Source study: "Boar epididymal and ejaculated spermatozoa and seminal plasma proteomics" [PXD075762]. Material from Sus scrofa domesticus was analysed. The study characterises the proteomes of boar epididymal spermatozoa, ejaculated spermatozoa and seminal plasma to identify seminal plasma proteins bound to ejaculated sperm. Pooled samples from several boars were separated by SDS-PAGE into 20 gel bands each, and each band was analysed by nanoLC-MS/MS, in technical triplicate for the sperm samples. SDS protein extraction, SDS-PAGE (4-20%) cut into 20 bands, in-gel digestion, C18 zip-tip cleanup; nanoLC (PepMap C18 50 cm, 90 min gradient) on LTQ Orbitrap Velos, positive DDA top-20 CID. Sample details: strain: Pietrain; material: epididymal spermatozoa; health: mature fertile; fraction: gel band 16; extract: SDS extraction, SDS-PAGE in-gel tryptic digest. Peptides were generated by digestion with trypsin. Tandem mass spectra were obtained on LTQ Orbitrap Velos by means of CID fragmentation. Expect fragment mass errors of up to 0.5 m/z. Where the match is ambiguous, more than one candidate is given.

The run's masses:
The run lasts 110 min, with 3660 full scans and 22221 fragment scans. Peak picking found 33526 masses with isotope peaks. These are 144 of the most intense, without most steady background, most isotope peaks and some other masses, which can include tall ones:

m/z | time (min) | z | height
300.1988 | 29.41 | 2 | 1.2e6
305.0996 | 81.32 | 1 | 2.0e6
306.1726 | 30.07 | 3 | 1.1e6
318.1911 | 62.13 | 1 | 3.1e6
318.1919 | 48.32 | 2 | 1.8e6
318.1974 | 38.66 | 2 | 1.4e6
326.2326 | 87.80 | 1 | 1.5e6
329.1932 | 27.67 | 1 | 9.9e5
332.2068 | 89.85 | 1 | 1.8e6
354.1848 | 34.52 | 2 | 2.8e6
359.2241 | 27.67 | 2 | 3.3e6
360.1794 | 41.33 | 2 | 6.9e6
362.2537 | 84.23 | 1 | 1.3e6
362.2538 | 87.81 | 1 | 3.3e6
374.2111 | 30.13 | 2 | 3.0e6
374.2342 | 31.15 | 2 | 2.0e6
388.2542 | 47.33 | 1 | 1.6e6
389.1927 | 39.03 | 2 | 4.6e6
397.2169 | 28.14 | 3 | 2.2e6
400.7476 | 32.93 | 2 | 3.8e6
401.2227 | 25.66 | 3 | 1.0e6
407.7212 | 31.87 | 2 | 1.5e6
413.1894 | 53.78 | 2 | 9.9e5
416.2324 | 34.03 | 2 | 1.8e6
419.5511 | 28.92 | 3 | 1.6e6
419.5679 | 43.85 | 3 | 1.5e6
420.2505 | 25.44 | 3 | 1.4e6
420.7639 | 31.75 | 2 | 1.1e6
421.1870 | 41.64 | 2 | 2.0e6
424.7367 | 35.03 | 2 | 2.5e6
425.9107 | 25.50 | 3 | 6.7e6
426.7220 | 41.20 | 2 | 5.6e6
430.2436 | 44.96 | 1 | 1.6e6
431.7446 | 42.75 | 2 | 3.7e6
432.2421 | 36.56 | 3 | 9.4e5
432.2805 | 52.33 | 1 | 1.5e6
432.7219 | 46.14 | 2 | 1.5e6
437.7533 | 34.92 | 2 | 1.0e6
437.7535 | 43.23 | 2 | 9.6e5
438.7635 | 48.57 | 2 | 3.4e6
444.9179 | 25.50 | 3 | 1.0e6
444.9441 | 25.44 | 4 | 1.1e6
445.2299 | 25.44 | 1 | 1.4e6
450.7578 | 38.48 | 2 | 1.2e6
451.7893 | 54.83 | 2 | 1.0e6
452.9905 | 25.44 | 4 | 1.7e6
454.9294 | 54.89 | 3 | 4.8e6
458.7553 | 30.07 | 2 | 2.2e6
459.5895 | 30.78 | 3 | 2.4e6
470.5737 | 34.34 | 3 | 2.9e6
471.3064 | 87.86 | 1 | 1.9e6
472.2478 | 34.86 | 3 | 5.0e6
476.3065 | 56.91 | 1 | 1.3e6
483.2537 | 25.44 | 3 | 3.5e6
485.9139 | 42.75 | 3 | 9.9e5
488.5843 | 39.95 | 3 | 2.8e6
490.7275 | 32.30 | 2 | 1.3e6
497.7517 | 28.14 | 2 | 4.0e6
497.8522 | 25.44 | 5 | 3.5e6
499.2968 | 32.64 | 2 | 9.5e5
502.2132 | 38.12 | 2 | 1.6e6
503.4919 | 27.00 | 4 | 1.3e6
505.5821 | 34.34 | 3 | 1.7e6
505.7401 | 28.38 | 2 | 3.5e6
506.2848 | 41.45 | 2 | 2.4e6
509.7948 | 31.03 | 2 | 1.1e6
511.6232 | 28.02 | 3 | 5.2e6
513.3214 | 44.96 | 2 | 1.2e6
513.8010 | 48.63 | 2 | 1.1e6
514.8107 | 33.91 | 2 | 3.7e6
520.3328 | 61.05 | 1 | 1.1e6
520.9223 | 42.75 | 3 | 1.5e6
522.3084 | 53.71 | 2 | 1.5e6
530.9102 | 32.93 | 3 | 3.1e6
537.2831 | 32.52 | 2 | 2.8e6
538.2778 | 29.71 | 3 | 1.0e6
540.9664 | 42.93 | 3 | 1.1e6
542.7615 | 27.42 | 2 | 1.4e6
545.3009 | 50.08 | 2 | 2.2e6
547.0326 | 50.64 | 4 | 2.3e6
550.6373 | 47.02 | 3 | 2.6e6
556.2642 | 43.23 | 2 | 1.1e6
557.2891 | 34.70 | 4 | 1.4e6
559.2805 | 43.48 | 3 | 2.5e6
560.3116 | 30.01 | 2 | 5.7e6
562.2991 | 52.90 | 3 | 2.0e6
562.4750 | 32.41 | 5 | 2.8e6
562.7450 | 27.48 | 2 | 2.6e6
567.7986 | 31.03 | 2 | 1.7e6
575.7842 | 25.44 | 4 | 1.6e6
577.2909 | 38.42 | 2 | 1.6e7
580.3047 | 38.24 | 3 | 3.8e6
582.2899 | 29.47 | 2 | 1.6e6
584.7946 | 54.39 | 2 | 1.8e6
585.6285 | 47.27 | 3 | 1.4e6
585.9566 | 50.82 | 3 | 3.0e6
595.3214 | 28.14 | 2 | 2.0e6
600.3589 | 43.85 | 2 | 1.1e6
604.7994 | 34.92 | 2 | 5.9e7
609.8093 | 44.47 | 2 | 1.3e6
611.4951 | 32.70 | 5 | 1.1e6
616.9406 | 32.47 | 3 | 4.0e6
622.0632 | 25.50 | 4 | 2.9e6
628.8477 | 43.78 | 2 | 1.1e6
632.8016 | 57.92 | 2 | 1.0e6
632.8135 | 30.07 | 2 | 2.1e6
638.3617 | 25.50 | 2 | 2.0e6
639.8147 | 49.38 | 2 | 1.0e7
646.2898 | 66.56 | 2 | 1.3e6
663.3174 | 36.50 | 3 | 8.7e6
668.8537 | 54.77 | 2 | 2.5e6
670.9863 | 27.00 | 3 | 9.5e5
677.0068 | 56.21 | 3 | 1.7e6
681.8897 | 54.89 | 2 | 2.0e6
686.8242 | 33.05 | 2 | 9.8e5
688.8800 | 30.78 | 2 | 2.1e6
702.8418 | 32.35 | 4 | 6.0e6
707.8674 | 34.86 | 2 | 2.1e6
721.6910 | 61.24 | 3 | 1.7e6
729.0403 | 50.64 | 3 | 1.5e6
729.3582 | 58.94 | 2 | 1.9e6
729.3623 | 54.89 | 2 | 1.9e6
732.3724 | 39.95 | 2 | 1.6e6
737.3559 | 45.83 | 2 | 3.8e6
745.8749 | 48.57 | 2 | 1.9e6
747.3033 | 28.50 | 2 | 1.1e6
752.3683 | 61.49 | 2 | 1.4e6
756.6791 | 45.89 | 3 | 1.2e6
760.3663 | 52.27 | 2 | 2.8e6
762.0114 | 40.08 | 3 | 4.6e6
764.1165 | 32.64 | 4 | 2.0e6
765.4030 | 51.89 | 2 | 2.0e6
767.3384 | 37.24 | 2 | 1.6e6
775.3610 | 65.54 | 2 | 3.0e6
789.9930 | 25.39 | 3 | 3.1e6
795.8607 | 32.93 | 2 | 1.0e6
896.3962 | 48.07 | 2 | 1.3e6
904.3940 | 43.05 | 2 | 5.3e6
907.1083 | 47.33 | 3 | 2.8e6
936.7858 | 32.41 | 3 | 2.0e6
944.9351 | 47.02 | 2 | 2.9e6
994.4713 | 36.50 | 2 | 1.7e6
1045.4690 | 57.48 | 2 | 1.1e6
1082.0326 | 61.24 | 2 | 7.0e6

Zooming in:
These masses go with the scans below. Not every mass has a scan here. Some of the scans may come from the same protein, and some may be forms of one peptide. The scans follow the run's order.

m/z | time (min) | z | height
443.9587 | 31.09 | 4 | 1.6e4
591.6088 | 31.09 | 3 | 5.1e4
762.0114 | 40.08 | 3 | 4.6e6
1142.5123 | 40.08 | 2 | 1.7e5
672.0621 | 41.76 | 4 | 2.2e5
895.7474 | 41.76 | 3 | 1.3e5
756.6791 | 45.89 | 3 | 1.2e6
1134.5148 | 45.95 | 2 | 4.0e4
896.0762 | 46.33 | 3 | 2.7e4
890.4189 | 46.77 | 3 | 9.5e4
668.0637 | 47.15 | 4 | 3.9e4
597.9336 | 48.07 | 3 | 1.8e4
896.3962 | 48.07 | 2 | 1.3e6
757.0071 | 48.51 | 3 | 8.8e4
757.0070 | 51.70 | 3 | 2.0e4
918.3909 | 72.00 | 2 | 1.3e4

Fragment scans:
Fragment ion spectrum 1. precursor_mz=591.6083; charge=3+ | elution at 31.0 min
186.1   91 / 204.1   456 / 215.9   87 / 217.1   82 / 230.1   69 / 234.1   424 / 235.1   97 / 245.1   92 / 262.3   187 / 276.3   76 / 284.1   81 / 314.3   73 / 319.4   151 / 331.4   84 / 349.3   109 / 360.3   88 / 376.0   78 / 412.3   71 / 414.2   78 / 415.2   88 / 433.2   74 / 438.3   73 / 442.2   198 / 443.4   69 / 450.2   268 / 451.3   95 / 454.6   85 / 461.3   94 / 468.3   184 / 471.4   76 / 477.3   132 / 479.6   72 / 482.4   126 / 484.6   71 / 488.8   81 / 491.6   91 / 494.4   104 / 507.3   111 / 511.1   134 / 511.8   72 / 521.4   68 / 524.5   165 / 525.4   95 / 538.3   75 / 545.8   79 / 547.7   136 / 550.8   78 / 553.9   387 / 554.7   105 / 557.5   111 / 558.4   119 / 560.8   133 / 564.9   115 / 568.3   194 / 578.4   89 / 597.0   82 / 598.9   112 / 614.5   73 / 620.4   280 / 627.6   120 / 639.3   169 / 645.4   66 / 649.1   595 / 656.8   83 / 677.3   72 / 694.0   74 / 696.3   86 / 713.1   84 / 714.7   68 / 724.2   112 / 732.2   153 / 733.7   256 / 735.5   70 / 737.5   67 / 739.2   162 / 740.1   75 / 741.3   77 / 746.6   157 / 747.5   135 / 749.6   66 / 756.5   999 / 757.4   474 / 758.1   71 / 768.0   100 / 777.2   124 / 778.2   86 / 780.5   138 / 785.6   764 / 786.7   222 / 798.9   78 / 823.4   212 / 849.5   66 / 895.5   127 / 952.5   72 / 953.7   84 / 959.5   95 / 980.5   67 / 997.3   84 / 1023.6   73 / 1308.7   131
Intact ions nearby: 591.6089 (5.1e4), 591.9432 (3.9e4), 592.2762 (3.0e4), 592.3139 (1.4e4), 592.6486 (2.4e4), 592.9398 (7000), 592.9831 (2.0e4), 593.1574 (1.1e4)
Peak identities: 204.1 y2 | 234.1 a2 | 262.3 b2 | 319.4 y3 | 349.3 b3 | 376.0 b6++ | 442.2 b11+++ | 450.2 y4 | 451.3 y4 iso1 | 477.3 b4 | 553.9 y14+++ | 597.0 b10-H2O++ | 620.4 y6 | 649.1 y11++ | 713.1 y12++ | 756.5 y13++ | 780.5 y7 | 785.6 b13++ | 895.5 y8 | 1023.6 y9
Peptide: NFSKLC(cam)KDC(cam)GIMDGK
Certainty: 99%
From: Tubulin polymerization promoting protein family member 2 (TPPP2, A0A8D0QLY7)

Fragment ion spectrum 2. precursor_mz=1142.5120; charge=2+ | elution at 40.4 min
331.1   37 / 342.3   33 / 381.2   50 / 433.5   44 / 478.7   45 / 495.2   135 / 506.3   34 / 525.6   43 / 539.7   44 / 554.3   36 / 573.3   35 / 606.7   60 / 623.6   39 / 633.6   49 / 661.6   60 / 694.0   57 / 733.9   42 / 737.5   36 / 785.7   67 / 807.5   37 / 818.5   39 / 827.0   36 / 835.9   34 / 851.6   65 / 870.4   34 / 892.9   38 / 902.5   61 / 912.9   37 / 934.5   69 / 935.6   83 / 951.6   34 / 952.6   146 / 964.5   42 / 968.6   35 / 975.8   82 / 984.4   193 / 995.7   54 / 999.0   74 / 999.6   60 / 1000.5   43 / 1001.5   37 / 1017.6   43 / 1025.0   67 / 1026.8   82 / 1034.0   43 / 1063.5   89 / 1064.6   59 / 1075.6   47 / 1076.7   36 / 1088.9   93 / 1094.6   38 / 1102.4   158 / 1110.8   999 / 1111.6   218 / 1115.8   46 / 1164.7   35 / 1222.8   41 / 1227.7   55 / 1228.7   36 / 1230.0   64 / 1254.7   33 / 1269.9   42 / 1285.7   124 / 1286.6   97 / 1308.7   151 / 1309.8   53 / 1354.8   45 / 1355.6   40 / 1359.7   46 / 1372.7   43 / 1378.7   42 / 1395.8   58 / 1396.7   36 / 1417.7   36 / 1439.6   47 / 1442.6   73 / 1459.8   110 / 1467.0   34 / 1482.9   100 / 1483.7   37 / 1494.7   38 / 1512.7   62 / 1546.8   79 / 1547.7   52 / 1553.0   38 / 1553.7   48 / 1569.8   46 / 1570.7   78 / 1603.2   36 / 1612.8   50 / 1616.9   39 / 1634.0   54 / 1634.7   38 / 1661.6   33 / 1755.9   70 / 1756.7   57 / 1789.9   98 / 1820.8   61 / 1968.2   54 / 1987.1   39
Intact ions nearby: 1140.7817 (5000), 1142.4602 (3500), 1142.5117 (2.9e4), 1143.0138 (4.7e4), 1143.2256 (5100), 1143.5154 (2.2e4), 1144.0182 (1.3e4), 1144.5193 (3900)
Peak identities: 381.2 y3 | 495.2 y4 | 737.5 y6 | 807.5 b8-H2O | 851.6 y7 | 952.6 b18++ | 999.6 b10 | 1000.5 b10 iso1 | 1110.8 y9-NH3 | 1111.6 y9-NH3 iso1 | 1285.7 y11 | 1354.8 y12-H2O | 1372.7 y12 | 1442.6 y13-NH3 | 1459.8 y13 | 1546.8 y14 | 1661.6 b16 | 1789.9 b17
Peptide: FAVFGESSSSGTEM(ox)NNKNFSK
Certainty: 99%
From: Tubulin polymerization promoting protein family member 2 (TPPP2, A0A8D0QLY7)

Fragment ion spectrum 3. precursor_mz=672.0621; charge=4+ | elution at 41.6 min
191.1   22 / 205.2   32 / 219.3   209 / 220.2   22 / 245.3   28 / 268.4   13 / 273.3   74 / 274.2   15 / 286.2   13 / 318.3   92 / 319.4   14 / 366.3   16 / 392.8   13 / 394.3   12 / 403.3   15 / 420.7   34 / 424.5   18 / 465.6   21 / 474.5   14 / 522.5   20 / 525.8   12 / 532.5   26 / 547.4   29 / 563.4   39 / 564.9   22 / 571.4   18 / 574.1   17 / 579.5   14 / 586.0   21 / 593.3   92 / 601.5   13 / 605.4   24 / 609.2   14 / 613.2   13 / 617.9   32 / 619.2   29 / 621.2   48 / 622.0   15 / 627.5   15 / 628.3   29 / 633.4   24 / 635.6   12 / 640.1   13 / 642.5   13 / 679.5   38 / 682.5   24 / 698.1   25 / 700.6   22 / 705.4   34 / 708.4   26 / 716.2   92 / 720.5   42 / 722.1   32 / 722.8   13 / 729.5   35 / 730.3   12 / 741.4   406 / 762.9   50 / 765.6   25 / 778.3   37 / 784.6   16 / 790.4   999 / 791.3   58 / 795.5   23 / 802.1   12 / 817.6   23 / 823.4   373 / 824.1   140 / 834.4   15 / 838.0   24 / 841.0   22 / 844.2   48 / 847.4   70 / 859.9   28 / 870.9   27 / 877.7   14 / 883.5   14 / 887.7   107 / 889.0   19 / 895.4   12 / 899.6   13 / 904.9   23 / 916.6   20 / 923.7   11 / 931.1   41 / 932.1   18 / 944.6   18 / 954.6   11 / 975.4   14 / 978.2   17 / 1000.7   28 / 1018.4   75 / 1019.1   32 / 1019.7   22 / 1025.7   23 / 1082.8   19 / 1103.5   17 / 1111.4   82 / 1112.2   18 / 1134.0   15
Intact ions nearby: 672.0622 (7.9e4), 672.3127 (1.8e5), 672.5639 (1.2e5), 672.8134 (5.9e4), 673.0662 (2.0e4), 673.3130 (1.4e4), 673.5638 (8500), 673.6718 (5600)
Peak identities: 191.1 a2 | 219.3 b2 | 318.3 b3 | 522.5 b5 | 633.4 b6-H2O | 716.2 y19-H2O+++ | 720.5 b7-H2O | 741.4 y20+++ | 790.4 y21+++ | 823.4 y22+++ | 844.2 y14++ | 887.7 y15++ | 931.1 y16++ | 1111.4 y20++
Peptide: FAVFGESSSSGTEM(ox)NNKNFSKLC(cam)K
Certainty: 98%
From: Tubulin polymerization promoting protein family member 2 (TPPP2, A0A8D0QLY7)

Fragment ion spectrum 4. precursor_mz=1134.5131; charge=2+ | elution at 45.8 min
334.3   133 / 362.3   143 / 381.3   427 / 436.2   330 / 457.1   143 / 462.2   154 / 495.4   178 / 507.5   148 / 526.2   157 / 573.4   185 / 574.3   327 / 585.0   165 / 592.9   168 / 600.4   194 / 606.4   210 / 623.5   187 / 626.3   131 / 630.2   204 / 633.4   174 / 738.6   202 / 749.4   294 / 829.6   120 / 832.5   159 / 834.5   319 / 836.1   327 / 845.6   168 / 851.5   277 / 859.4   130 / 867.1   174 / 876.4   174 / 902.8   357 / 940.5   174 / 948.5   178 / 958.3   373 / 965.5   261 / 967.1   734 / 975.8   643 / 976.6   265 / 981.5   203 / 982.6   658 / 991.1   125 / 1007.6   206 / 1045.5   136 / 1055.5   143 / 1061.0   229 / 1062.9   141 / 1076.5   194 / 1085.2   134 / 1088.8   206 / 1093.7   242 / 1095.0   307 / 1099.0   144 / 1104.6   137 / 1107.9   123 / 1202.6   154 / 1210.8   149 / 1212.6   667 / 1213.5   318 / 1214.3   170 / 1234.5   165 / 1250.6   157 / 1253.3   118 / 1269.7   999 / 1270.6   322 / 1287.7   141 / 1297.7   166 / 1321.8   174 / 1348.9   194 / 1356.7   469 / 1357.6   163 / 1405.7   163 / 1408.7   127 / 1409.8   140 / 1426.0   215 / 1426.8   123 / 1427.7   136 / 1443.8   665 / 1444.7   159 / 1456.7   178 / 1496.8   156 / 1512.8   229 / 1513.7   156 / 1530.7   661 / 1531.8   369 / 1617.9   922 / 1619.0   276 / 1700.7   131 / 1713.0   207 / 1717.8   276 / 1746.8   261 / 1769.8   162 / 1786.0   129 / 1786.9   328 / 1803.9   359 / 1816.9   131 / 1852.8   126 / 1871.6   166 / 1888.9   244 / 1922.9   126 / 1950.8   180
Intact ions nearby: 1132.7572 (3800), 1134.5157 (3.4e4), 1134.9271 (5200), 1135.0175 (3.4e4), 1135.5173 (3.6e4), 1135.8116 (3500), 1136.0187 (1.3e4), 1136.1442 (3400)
Compared with scan 2, this peptide measures about 16.00 Da lighter. The peaks in common include that scan's y3, y4 and y7. Moved by the same mass: that scan's y11 to 1269.7, y12 to 1356.7, y13 to 1443.8, y14 to 1530.7.
Peak identities: 381.3 y3 | 495.4 y4 | 606.4 y5-NH3 | 623.5 y5 | 633.4 b6-H2O | 738.6 b7 | 851.5 y7 | 902.8 y17++ | 965.5 y8-NH3 | 975.8 y18++ | 981.5 b10-H2O | 982.6 y8 | 1093.7 y9-H2O | 1212.6 y10 | 1213.5 y10 iso1 | 1269.7 y11 | 1270.6 y11 iso1 | 1356.7 y12 | 1357.6 y12 iso1 | 1443.8 y13 | 1444.7 y13 iso1 | 1512.8 y14-H2O | 1530.7 y14 | 1531.8 y14 iso1 | 1617.9 y15 | 1619.0 y15 iso1 | 1746.8 y16 | 1803.9 y17 | 1950.8 y18
Peptide: FAVFGESSSSGTEMNNKNFSK
Certainty: 99%
From: Tubulin polymerization promoting protein family member 2 (TPPP2, A0A8D0QLY7)

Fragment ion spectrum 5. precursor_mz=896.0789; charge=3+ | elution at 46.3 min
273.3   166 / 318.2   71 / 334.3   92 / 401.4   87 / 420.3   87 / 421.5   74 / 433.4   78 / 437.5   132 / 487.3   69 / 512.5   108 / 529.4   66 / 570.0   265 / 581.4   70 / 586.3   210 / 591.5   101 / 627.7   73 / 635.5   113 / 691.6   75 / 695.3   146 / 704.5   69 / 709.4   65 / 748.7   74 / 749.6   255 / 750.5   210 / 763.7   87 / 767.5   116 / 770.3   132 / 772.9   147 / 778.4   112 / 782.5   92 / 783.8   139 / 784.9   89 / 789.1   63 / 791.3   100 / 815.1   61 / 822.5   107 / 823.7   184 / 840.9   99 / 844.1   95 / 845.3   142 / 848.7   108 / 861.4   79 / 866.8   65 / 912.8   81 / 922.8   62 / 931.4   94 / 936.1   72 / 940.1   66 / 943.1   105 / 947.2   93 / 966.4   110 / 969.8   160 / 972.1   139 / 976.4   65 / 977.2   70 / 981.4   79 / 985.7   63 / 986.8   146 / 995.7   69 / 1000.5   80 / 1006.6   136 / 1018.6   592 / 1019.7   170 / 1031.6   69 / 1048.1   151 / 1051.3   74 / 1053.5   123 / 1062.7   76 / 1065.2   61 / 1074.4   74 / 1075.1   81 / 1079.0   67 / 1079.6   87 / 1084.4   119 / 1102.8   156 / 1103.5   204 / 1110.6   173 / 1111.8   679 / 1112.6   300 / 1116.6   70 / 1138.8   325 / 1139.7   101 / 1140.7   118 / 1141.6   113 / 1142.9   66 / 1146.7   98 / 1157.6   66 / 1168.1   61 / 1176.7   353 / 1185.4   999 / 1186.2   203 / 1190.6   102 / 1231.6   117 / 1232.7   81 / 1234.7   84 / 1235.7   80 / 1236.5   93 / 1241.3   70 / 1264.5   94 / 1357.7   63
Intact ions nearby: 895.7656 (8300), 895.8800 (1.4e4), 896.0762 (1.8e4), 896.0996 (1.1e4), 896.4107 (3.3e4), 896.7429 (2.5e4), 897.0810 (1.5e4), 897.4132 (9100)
Against scan 3, the neutral mass is about 1.00 Da heavier. Shared peaks include scan 3's b3, y16++ and y20++.
Peak identities: 318.2 b3 | 420.3 y3 | 635.5 y5 | 782.5 y6 | 931.4 y16++ | 981.4 b10-H2O | 1006.6 y8-H2O | 1018.6 y18++ | 1111.8 y20++ | 1138.8 y9 | 1139.7 y9 iso1 | 1157.6 b12 | 1185.4 y21++ | 1190.6 b22++ | 1234.7 y22++
Peptide: FAVFGESSSSGTEM(ox)N(deam)NKNFSKLC(cam)K
Certainty: 55%
Other possibilities: FAVFGESSSSGTEM(ox)NN(deam)KNFSKLC(cam)K 25%; FAVFGESSSSGTEM(ox)NNKN(deam)FSKLC(cam)K 15%
Localization is not certain.
From: Tubulin polymerization promoting protein family member 2 (TPPP2, A0A8D0QLY7)

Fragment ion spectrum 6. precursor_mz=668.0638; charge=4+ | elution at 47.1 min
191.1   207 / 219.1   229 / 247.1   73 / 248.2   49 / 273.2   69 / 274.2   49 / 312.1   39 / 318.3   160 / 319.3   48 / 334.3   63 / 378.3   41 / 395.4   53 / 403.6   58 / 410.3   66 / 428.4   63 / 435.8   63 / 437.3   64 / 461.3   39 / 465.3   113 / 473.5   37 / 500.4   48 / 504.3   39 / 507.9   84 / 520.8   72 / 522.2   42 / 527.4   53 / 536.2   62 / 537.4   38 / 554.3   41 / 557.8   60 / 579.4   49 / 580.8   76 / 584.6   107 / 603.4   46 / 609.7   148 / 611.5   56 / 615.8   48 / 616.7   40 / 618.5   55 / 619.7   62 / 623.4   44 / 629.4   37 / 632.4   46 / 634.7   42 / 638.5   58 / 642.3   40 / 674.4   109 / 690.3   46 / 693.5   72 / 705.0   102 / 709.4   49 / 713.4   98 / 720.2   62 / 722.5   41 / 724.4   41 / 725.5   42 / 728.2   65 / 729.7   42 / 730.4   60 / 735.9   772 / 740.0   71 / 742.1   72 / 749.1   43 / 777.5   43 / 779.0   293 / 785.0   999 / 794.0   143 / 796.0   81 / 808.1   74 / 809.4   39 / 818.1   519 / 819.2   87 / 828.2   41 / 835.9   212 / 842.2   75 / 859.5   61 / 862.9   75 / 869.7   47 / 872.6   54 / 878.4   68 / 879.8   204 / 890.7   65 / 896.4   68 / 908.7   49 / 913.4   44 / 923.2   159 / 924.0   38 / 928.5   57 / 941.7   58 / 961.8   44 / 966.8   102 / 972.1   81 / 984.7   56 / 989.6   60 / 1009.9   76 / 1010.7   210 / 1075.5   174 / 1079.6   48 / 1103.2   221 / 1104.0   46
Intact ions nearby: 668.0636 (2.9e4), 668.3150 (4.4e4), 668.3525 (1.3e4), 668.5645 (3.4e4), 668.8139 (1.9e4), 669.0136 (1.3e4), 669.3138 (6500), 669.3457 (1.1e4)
Against scan 3, the neutral mass is about 15.99 Da lighter. Recurring here: scan 3's b2 and b3. Shifted by that mass, divided by the ion's charge: scan 3's y15++ to 879.8, y16++ to 923.2, y20++ to 1103.2, y20+++ to 735.9, y21+++ to 785.0.
Peak identities: 191.1 a2 | 219.1 b2 | 318.3 b3 | 465.3 b4 | 735.9 y20+++ | 785.0 y21+++ | 818.1 y22+++ | 879.8 y15++ | 896.4 y7 | 923.2 y16++ | 966.8 y17++ | 1103.2 y20++
Peptide: FAVFGESSSSGTEMNNKNFSKLC(cam)K
Certainty: 99%
From: Tubulin polymerization promoting protein family member 2 (TPPP2, A0A8D0QLY7)

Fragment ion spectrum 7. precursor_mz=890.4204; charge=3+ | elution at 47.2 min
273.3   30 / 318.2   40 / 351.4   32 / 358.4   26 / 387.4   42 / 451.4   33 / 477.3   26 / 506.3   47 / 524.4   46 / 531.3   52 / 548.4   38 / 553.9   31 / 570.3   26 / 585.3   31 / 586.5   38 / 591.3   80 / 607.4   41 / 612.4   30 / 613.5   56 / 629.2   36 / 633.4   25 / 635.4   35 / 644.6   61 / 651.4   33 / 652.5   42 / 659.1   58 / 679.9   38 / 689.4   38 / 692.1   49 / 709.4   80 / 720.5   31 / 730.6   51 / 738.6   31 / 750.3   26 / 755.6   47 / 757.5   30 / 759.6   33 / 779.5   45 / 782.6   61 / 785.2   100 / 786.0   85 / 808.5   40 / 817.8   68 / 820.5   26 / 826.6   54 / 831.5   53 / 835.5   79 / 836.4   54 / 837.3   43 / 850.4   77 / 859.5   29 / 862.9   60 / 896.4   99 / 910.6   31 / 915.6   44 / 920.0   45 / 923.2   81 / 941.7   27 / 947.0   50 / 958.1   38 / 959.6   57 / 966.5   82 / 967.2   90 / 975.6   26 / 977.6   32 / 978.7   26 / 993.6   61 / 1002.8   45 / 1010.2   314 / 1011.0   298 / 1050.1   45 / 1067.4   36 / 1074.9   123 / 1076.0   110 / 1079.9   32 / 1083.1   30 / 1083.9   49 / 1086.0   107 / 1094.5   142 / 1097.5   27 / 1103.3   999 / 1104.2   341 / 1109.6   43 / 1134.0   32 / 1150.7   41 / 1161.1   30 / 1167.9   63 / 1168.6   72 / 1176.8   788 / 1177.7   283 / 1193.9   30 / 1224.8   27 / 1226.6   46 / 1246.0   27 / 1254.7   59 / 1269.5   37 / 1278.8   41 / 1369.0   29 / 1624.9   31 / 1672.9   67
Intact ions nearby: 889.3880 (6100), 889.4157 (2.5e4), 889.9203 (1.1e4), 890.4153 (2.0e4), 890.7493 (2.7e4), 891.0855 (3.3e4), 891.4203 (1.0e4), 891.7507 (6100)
The same neutral mass as scan 6, in a different charge state and at about the same time. The peaks in common include scan 6's y7, y16++, y17++ and y20++.
Peak identities: 548.4 y4 | 635.4 y5 | 651.4 b6 | 782.6 y6 | 896.4 y7 | 923.2 y16++ | 966.5 y17++ | 1010.2 y18++ | 1074.9 y19++ | 1103.3 y20++ | 1176.8 y21++
Peptide: FAVFGESSSSGTEMNNKNFSKLC(cam)K
Certainty: 90%
From: Tubulin polymerization promoting protein family member 2 (TPPP2, A0A8D0QLY7)

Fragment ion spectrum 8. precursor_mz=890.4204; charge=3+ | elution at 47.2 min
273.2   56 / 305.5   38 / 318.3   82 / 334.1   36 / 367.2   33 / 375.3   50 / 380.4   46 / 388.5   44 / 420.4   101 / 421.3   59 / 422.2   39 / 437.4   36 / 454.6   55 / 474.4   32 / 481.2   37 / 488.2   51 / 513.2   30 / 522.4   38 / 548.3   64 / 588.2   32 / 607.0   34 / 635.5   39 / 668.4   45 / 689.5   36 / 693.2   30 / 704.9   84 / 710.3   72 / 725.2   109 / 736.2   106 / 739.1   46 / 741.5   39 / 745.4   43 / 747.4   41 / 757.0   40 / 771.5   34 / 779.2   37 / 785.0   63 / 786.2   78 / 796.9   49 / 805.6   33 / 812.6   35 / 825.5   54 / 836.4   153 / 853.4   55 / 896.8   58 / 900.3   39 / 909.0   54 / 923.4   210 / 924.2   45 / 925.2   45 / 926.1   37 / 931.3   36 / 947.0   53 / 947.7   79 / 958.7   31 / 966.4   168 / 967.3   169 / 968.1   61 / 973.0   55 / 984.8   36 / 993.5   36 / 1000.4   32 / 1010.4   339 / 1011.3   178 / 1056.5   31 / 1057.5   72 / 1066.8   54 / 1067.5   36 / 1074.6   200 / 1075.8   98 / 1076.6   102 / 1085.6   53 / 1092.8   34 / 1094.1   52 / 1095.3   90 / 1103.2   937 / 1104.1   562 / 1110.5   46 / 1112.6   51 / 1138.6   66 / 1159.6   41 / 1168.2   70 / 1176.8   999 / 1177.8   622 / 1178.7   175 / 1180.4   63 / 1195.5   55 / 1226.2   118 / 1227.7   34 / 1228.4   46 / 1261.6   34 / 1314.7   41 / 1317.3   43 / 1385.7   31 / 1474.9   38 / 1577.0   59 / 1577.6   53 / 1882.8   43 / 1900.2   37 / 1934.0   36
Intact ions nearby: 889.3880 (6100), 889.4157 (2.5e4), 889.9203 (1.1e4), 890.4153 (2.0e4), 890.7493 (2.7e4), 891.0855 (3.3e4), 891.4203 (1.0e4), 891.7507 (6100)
Same precursor as scan 7 and at about the same time. Recurring here: scan 7's y4, y16++, y17++, y18++, y19++, y20++ and y21++.
Peak identities: 318.3 b3 or y5++ | 420.4 y3 | 522.4 b5 | 548.3 y4 | 736.2 y20+++ | 757.0 y12++ | 825.5 b8 | 923.4 y16++ | 966.4 y17++ | 1010.4 y18++ | 1056.5 b11 | 1074.6 y19++ | 1103.2 y20++ | 1138.6 y9 | 1176.8 y21++ | 1226.2 y22++ | 1261.6 y23++
Peptide: FAVFGESSSSGTEMNNKNFSKLC(cam)K
Certainty: 90%
From: Tubulin polymerization promoting protein family member 2 (TPPP2, A0A8D0QLY7)

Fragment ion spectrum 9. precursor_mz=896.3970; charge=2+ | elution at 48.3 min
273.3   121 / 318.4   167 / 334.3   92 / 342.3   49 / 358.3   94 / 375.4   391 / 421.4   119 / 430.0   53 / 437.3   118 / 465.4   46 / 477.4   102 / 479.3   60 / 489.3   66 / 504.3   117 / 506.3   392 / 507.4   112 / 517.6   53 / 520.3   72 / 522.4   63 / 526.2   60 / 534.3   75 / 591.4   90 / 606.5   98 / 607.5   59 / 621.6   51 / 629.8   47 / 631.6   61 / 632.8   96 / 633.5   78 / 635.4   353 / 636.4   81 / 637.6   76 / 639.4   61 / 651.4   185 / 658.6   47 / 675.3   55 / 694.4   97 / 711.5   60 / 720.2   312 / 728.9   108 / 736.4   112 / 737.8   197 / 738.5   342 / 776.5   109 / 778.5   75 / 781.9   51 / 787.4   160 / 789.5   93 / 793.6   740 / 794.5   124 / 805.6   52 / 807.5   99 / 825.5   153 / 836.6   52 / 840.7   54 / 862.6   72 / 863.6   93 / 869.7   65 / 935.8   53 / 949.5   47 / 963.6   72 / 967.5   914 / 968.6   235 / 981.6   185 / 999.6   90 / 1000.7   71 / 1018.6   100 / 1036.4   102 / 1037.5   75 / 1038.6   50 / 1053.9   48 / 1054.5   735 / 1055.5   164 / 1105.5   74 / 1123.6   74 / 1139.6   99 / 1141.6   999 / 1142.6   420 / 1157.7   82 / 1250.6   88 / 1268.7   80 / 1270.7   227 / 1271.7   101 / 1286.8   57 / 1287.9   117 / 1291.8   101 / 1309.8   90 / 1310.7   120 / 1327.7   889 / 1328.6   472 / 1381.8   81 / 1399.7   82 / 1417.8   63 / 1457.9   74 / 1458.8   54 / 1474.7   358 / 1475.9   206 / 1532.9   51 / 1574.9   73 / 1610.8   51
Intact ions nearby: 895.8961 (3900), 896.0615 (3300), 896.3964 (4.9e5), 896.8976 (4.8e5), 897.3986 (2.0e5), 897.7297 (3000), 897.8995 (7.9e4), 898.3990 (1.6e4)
Against scan 4, this peptide measures about 476.23 Da lighter. Shared peaks include that scan's b7. Moved by the same mass: that scan's y7 to 375.4 (y3 here), y8 to 506.3 (y4 here), y10 to 736.4 (y6 here), y11 to 793.6 (y7 here), y13 to 967.5 (y9 here).
Peak identities: 318.4 b3 | 358.3 y3-NH3 | 375.4 y3 | 437.3 a4 | 465.4 b4 | 489.3 y4-NH3 | 504.3 b5-H2O | 506.3 y4 | 507.4 y4 iso1 | 522.4 b5 | 633.5 b6-H2O | 635.4 y5 | 636.4 y5 iso1 | 651.4 b6 | 728.9 y14-H2O++ | 736.4 y6 | 738.5 b7 | 776.5 y7-NH3 | 778.5 y15-H2O++ | 787.4 y15++ | 793.6 y7 | 794.5 y7 iso1 | 807.5 b8-H2O | 825.5 b8 | 862.6 y8-H2O | 949.5 y9-H2O | 967.5 y9 | 968.6 y9 iso1 | 981.6 b10-H2O | 999.6 b10 | 1000.7 b10 iso1 | 1054.5 y10 | 1055.5 y10 iso1 | 1123.6 y11-H2O | 1139.6 b12-H2O | 1141.6 y11 | 1142.6 y11 iso1 | 1157.7 b12 | 1268.7 b13-H2O | 1270.7 y12 | 1271.7 y12 iso1 | 1286.8 b13 | 1310.7 y13-NH3 | 1327.7 y13 | 1328.6 y13 iso1 | 1399.7 b14-H2O | 1417.8 b14 | 1474.7 y14 | 1475.9 y14 iso1
Peptide: FAVFGESSSSGTEMNNK
Certainty: 99%
From: Tubulin polymerization promoting protein family member 2 (TPPP2, A0A8D0QLY7)

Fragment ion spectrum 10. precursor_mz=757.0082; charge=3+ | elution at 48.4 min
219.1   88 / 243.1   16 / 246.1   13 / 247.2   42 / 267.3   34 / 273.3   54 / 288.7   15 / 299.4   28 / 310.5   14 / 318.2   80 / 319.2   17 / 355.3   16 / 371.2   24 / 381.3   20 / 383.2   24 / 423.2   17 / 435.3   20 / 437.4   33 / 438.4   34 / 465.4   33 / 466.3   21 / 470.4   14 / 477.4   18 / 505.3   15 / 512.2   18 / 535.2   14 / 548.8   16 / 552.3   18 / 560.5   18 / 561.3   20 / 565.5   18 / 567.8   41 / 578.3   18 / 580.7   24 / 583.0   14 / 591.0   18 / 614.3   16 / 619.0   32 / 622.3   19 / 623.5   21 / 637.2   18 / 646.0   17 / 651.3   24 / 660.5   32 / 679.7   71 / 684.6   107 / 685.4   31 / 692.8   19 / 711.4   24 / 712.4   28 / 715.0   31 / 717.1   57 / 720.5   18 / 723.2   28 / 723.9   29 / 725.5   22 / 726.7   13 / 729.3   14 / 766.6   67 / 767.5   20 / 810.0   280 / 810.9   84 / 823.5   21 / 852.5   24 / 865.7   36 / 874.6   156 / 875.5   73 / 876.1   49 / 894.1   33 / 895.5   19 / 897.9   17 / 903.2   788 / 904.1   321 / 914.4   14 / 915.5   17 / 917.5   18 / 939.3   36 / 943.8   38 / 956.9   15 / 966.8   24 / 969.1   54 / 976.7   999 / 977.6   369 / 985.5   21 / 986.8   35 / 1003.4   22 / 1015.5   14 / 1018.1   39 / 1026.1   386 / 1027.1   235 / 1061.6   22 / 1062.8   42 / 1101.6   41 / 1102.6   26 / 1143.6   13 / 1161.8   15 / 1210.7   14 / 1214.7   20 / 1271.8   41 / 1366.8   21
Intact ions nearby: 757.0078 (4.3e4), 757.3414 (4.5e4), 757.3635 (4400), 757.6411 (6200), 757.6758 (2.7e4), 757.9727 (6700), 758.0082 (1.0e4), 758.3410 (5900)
Peak identities: 219.1 b2 | 318.2 b3 | 381.3 y3 | 465.4 b4 | 651.3 b6 | 684.6 y19+++ | 810.0 y15++ | 852.5 y7 | 874.6 y16++ | 903.2 y17++ | 976.7 y18++ | 1026.1 y19++ | 1061.6 y20++
Peptide: FAVFGESSSSGTEMNN(deam)KNFSK
Certainty: 45%
Other possibilities: FAVFGESSSSGTEMN(deam)NKNFSK 40%; FAVFGESSSSGTEMNNKN(deam)FSK 15%
Localization is not certain.
From: Tubulin polymerization promoting protein family member 2 (TPPP2, A0A8D0QLY7)

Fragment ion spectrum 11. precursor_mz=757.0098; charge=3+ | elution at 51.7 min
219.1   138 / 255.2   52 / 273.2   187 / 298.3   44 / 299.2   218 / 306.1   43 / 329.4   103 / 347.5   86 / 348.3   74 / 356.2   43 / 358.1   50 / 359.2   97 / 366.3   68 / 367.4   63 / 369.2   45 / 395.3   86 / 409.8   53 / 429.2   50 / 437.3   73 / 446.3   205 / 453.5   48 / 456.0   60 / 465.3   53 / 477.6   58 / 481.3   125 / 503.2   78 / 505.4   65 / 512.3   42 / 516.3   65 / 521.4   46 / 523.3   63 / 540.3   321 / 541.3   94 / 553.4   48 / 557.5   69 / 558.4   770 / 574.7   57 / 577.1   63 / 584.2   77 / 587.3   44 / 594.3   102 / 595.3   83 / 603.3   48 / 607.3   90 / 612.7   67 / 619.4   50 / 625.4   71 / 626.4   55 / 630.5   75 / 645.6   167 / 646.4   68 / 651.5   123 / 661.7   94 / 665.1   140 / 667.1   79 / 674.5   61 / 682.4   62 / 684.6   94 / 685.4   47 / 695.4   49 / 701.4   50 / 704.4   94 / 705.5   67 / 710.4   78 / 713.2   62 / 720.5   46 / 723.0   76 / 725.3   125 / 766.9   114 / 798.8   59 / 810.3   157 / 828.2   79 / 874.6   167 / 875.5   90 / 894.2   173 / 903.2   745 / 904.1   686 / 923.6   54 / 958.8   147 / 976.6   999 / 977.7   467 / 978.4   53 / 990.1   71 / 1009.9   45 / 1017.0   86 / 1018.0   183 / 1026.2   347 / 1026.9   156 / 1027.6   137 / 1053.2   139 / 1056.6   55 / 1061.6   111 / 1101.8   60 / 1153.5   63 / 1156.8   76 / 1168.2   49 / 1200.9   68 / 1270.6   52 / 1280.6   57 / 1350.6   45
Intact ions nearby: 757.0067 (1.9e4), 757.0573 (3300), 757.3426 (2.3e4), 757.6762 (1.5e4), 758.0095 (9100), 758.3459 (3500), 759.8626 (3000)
Against scan 6, this peptide measures about 400.22 Da lighter. Shared peaks include that scan's b2 and b4. Moved by the same mass, divided by the ion's charge: that scan's y16++ to 723.0 (y13++ here), y20++ to 903.2 (y17++ here), y22+++ to 684.6 (y19+++ here).
Peak identities: 219.1 b2 | 465.3 b4 | 540.3 y15+++ | 607.3 y10++ | 651.5 b6 or y18+++ | 684.6 y19+++ | 723.0 y13++ | 810.3 y15++ | 874.6 y16++ | 903.2 y17++ | 976.6 y18++ | 1017.0 y19-H2O++ | 1026.2 y19++ | 1056.6 b11 | 1061.6 y20++ | 1270.6 y11
Peptide: FAVFGESSSSGTEMN(deam)NKNFSK
Certainty: 70%
Other possibilities: FAVFGESSSSGTEMNN(deam)KNFSK 15%; FAVFGESSSSGTEMNNKN(deam)FSK 10%
Localization is not certain.
From: Tubulin polymerization promoting protein family member 2 (TPPP2, A0A8D0QLY7)

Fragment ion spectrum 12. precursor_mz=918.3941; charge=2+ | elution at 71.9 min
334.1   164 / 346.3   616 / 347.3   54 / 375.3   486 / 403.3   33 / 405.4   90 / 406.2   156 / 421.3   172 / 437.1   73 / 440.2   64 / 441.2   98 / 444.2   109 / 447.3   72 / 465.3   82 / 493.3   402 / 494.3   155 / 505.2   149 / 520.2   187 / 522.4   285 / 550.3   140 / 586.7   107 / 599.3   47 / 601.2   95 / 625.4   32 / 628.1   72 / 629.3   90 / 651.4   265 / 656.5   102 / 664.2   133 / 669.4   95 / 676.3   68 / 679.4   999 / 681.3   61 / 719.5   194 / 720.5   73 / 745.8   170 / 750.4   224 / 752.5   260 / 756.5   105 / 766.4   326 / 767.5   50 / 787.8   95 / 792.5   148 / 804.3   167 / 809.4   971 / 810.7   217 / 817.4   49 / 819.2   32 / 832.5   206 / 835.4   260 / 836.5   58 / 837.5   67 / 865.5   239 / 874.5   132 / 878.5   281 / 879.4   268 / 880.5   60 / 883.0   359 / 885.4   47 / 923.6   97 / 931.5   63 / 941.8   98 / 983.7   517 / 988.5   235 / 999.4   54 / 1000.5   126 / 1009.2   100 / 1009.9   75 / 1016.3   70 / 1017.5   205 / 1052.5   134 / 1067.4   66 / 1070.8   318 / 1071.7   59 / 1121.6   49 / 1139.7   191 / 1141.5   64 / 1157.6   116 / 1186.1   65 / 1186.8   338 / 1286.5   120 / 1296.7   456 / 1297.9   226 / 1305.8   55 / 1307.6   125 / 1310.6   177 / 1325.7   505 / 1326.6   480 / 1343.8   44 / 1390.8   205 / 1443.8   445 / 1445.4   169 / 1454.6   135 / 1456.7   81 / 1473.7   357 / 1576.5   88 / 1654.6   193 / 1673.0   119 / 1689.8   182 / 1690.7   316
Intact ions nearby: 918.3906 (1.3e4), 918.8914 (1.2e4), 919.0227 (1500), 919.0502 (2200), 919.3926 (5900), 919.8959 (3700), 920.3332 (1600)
Peak identities: 346.3 b3 | 375.3 y3 | 465.3 a4 | 493.3 b4 | 494.3 b4 iso1 | 522.4 y4 | 550.3 b5 | 651.4 y5 | 679.4 b6 | 745.8 y14++ | 752.5 y6 | 766.4 b7 | 767.5 b7 iso1 | 792.5 y7-NH3 | 809.4 y7 | 835.4 b8-H2O | 836.5 b8-H2O iso1 | 878.5 y8-H2O | 983.7 y9 | 1070.8 y10 | 1071.7 y10 iso1 | 1157.6 y11 | 1286.5 y12 | 1296.7 b13-H2O | 1343.8 y13 | 1473.7 y14-NH3 | 1689.8 b16
Peptide: (fo)-FAVFGESSSSGTEM(ox)NNK
Certainty: 90%
From: Tubulin polymerization promoting protein family member 2 (TPPP2, A0A8D0QLY7)

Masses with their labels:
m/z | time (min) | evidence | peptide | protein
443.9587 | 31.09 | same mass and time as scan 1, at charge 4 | NFSKLC(cam)KDC(cam)GIMDGK | TPPP2
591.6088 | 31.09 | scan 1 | NFSKLC(cam)KDC(cam)GIMDGK | TPPP2
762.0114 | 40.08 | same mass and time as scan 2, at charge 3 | FAVFGESSSSGTEM(ox)NNKNFSK | TPPP2
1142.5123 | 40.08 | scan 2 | FAVFGESSSSGTEM(ox)NNKNFSK | TPPP2
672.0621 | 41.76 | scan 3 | FAVFGESSSSGTEM(ox)NNKNFSKLC(cam)K | TPPP2
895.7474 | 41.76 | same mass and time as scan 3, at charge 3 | FAVFGESSSSGTEM(ox)NNKNFSKLC(cam)K | TPPP2
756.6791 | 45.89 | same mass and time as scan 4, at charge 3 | FAVFGESSSSGTEMNNKNFSK | TPPP2
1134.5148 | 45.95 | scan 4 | FAVFGESSSSGTEMNNKNFSK | TPPP2
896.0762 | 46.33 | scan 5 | FAVFGESSSSGTEM(ox)N(deam)NKNFSKLC(cam)K (site uncertain) | TPPP2
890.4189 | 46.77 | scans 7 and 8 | FAVFGESSSSGTEMNNKNFSKLC(cam)K | TPPP2
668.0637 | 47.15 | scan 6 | FAVFGESSSSGTEMNNKNFSKLC(cam)K | TPPP2
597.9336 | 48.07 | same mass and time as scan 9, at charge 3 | FAVFGESSSSGTEMNNK | TPPP2
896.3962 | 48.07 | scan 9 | FAVFGESSSSGTEMNNK | TPPP2
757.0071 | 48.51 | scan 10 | FAVFGESSSSGTEMNN(deam)KNFSK (site uncertain) | TPPP2
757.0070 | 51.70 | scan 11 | FAVFGESSSSGTEMN(deam)NKNFSK (site uncertain) | TPPP2
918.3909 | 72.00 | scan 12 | (fo)-FAVFGESSSSGTEM(ox)NNK | TPPP2

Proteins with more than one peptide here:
- Scans 1, 2, 3, 4, 5, 6, 7, 8, 9, 10, 11 and 12: 4 peptides of Tubulin polymerization promoting protein family member 2 (TPPP2, A0A8D0QLY7). These scans cover residues 12-43 of its 171 residues.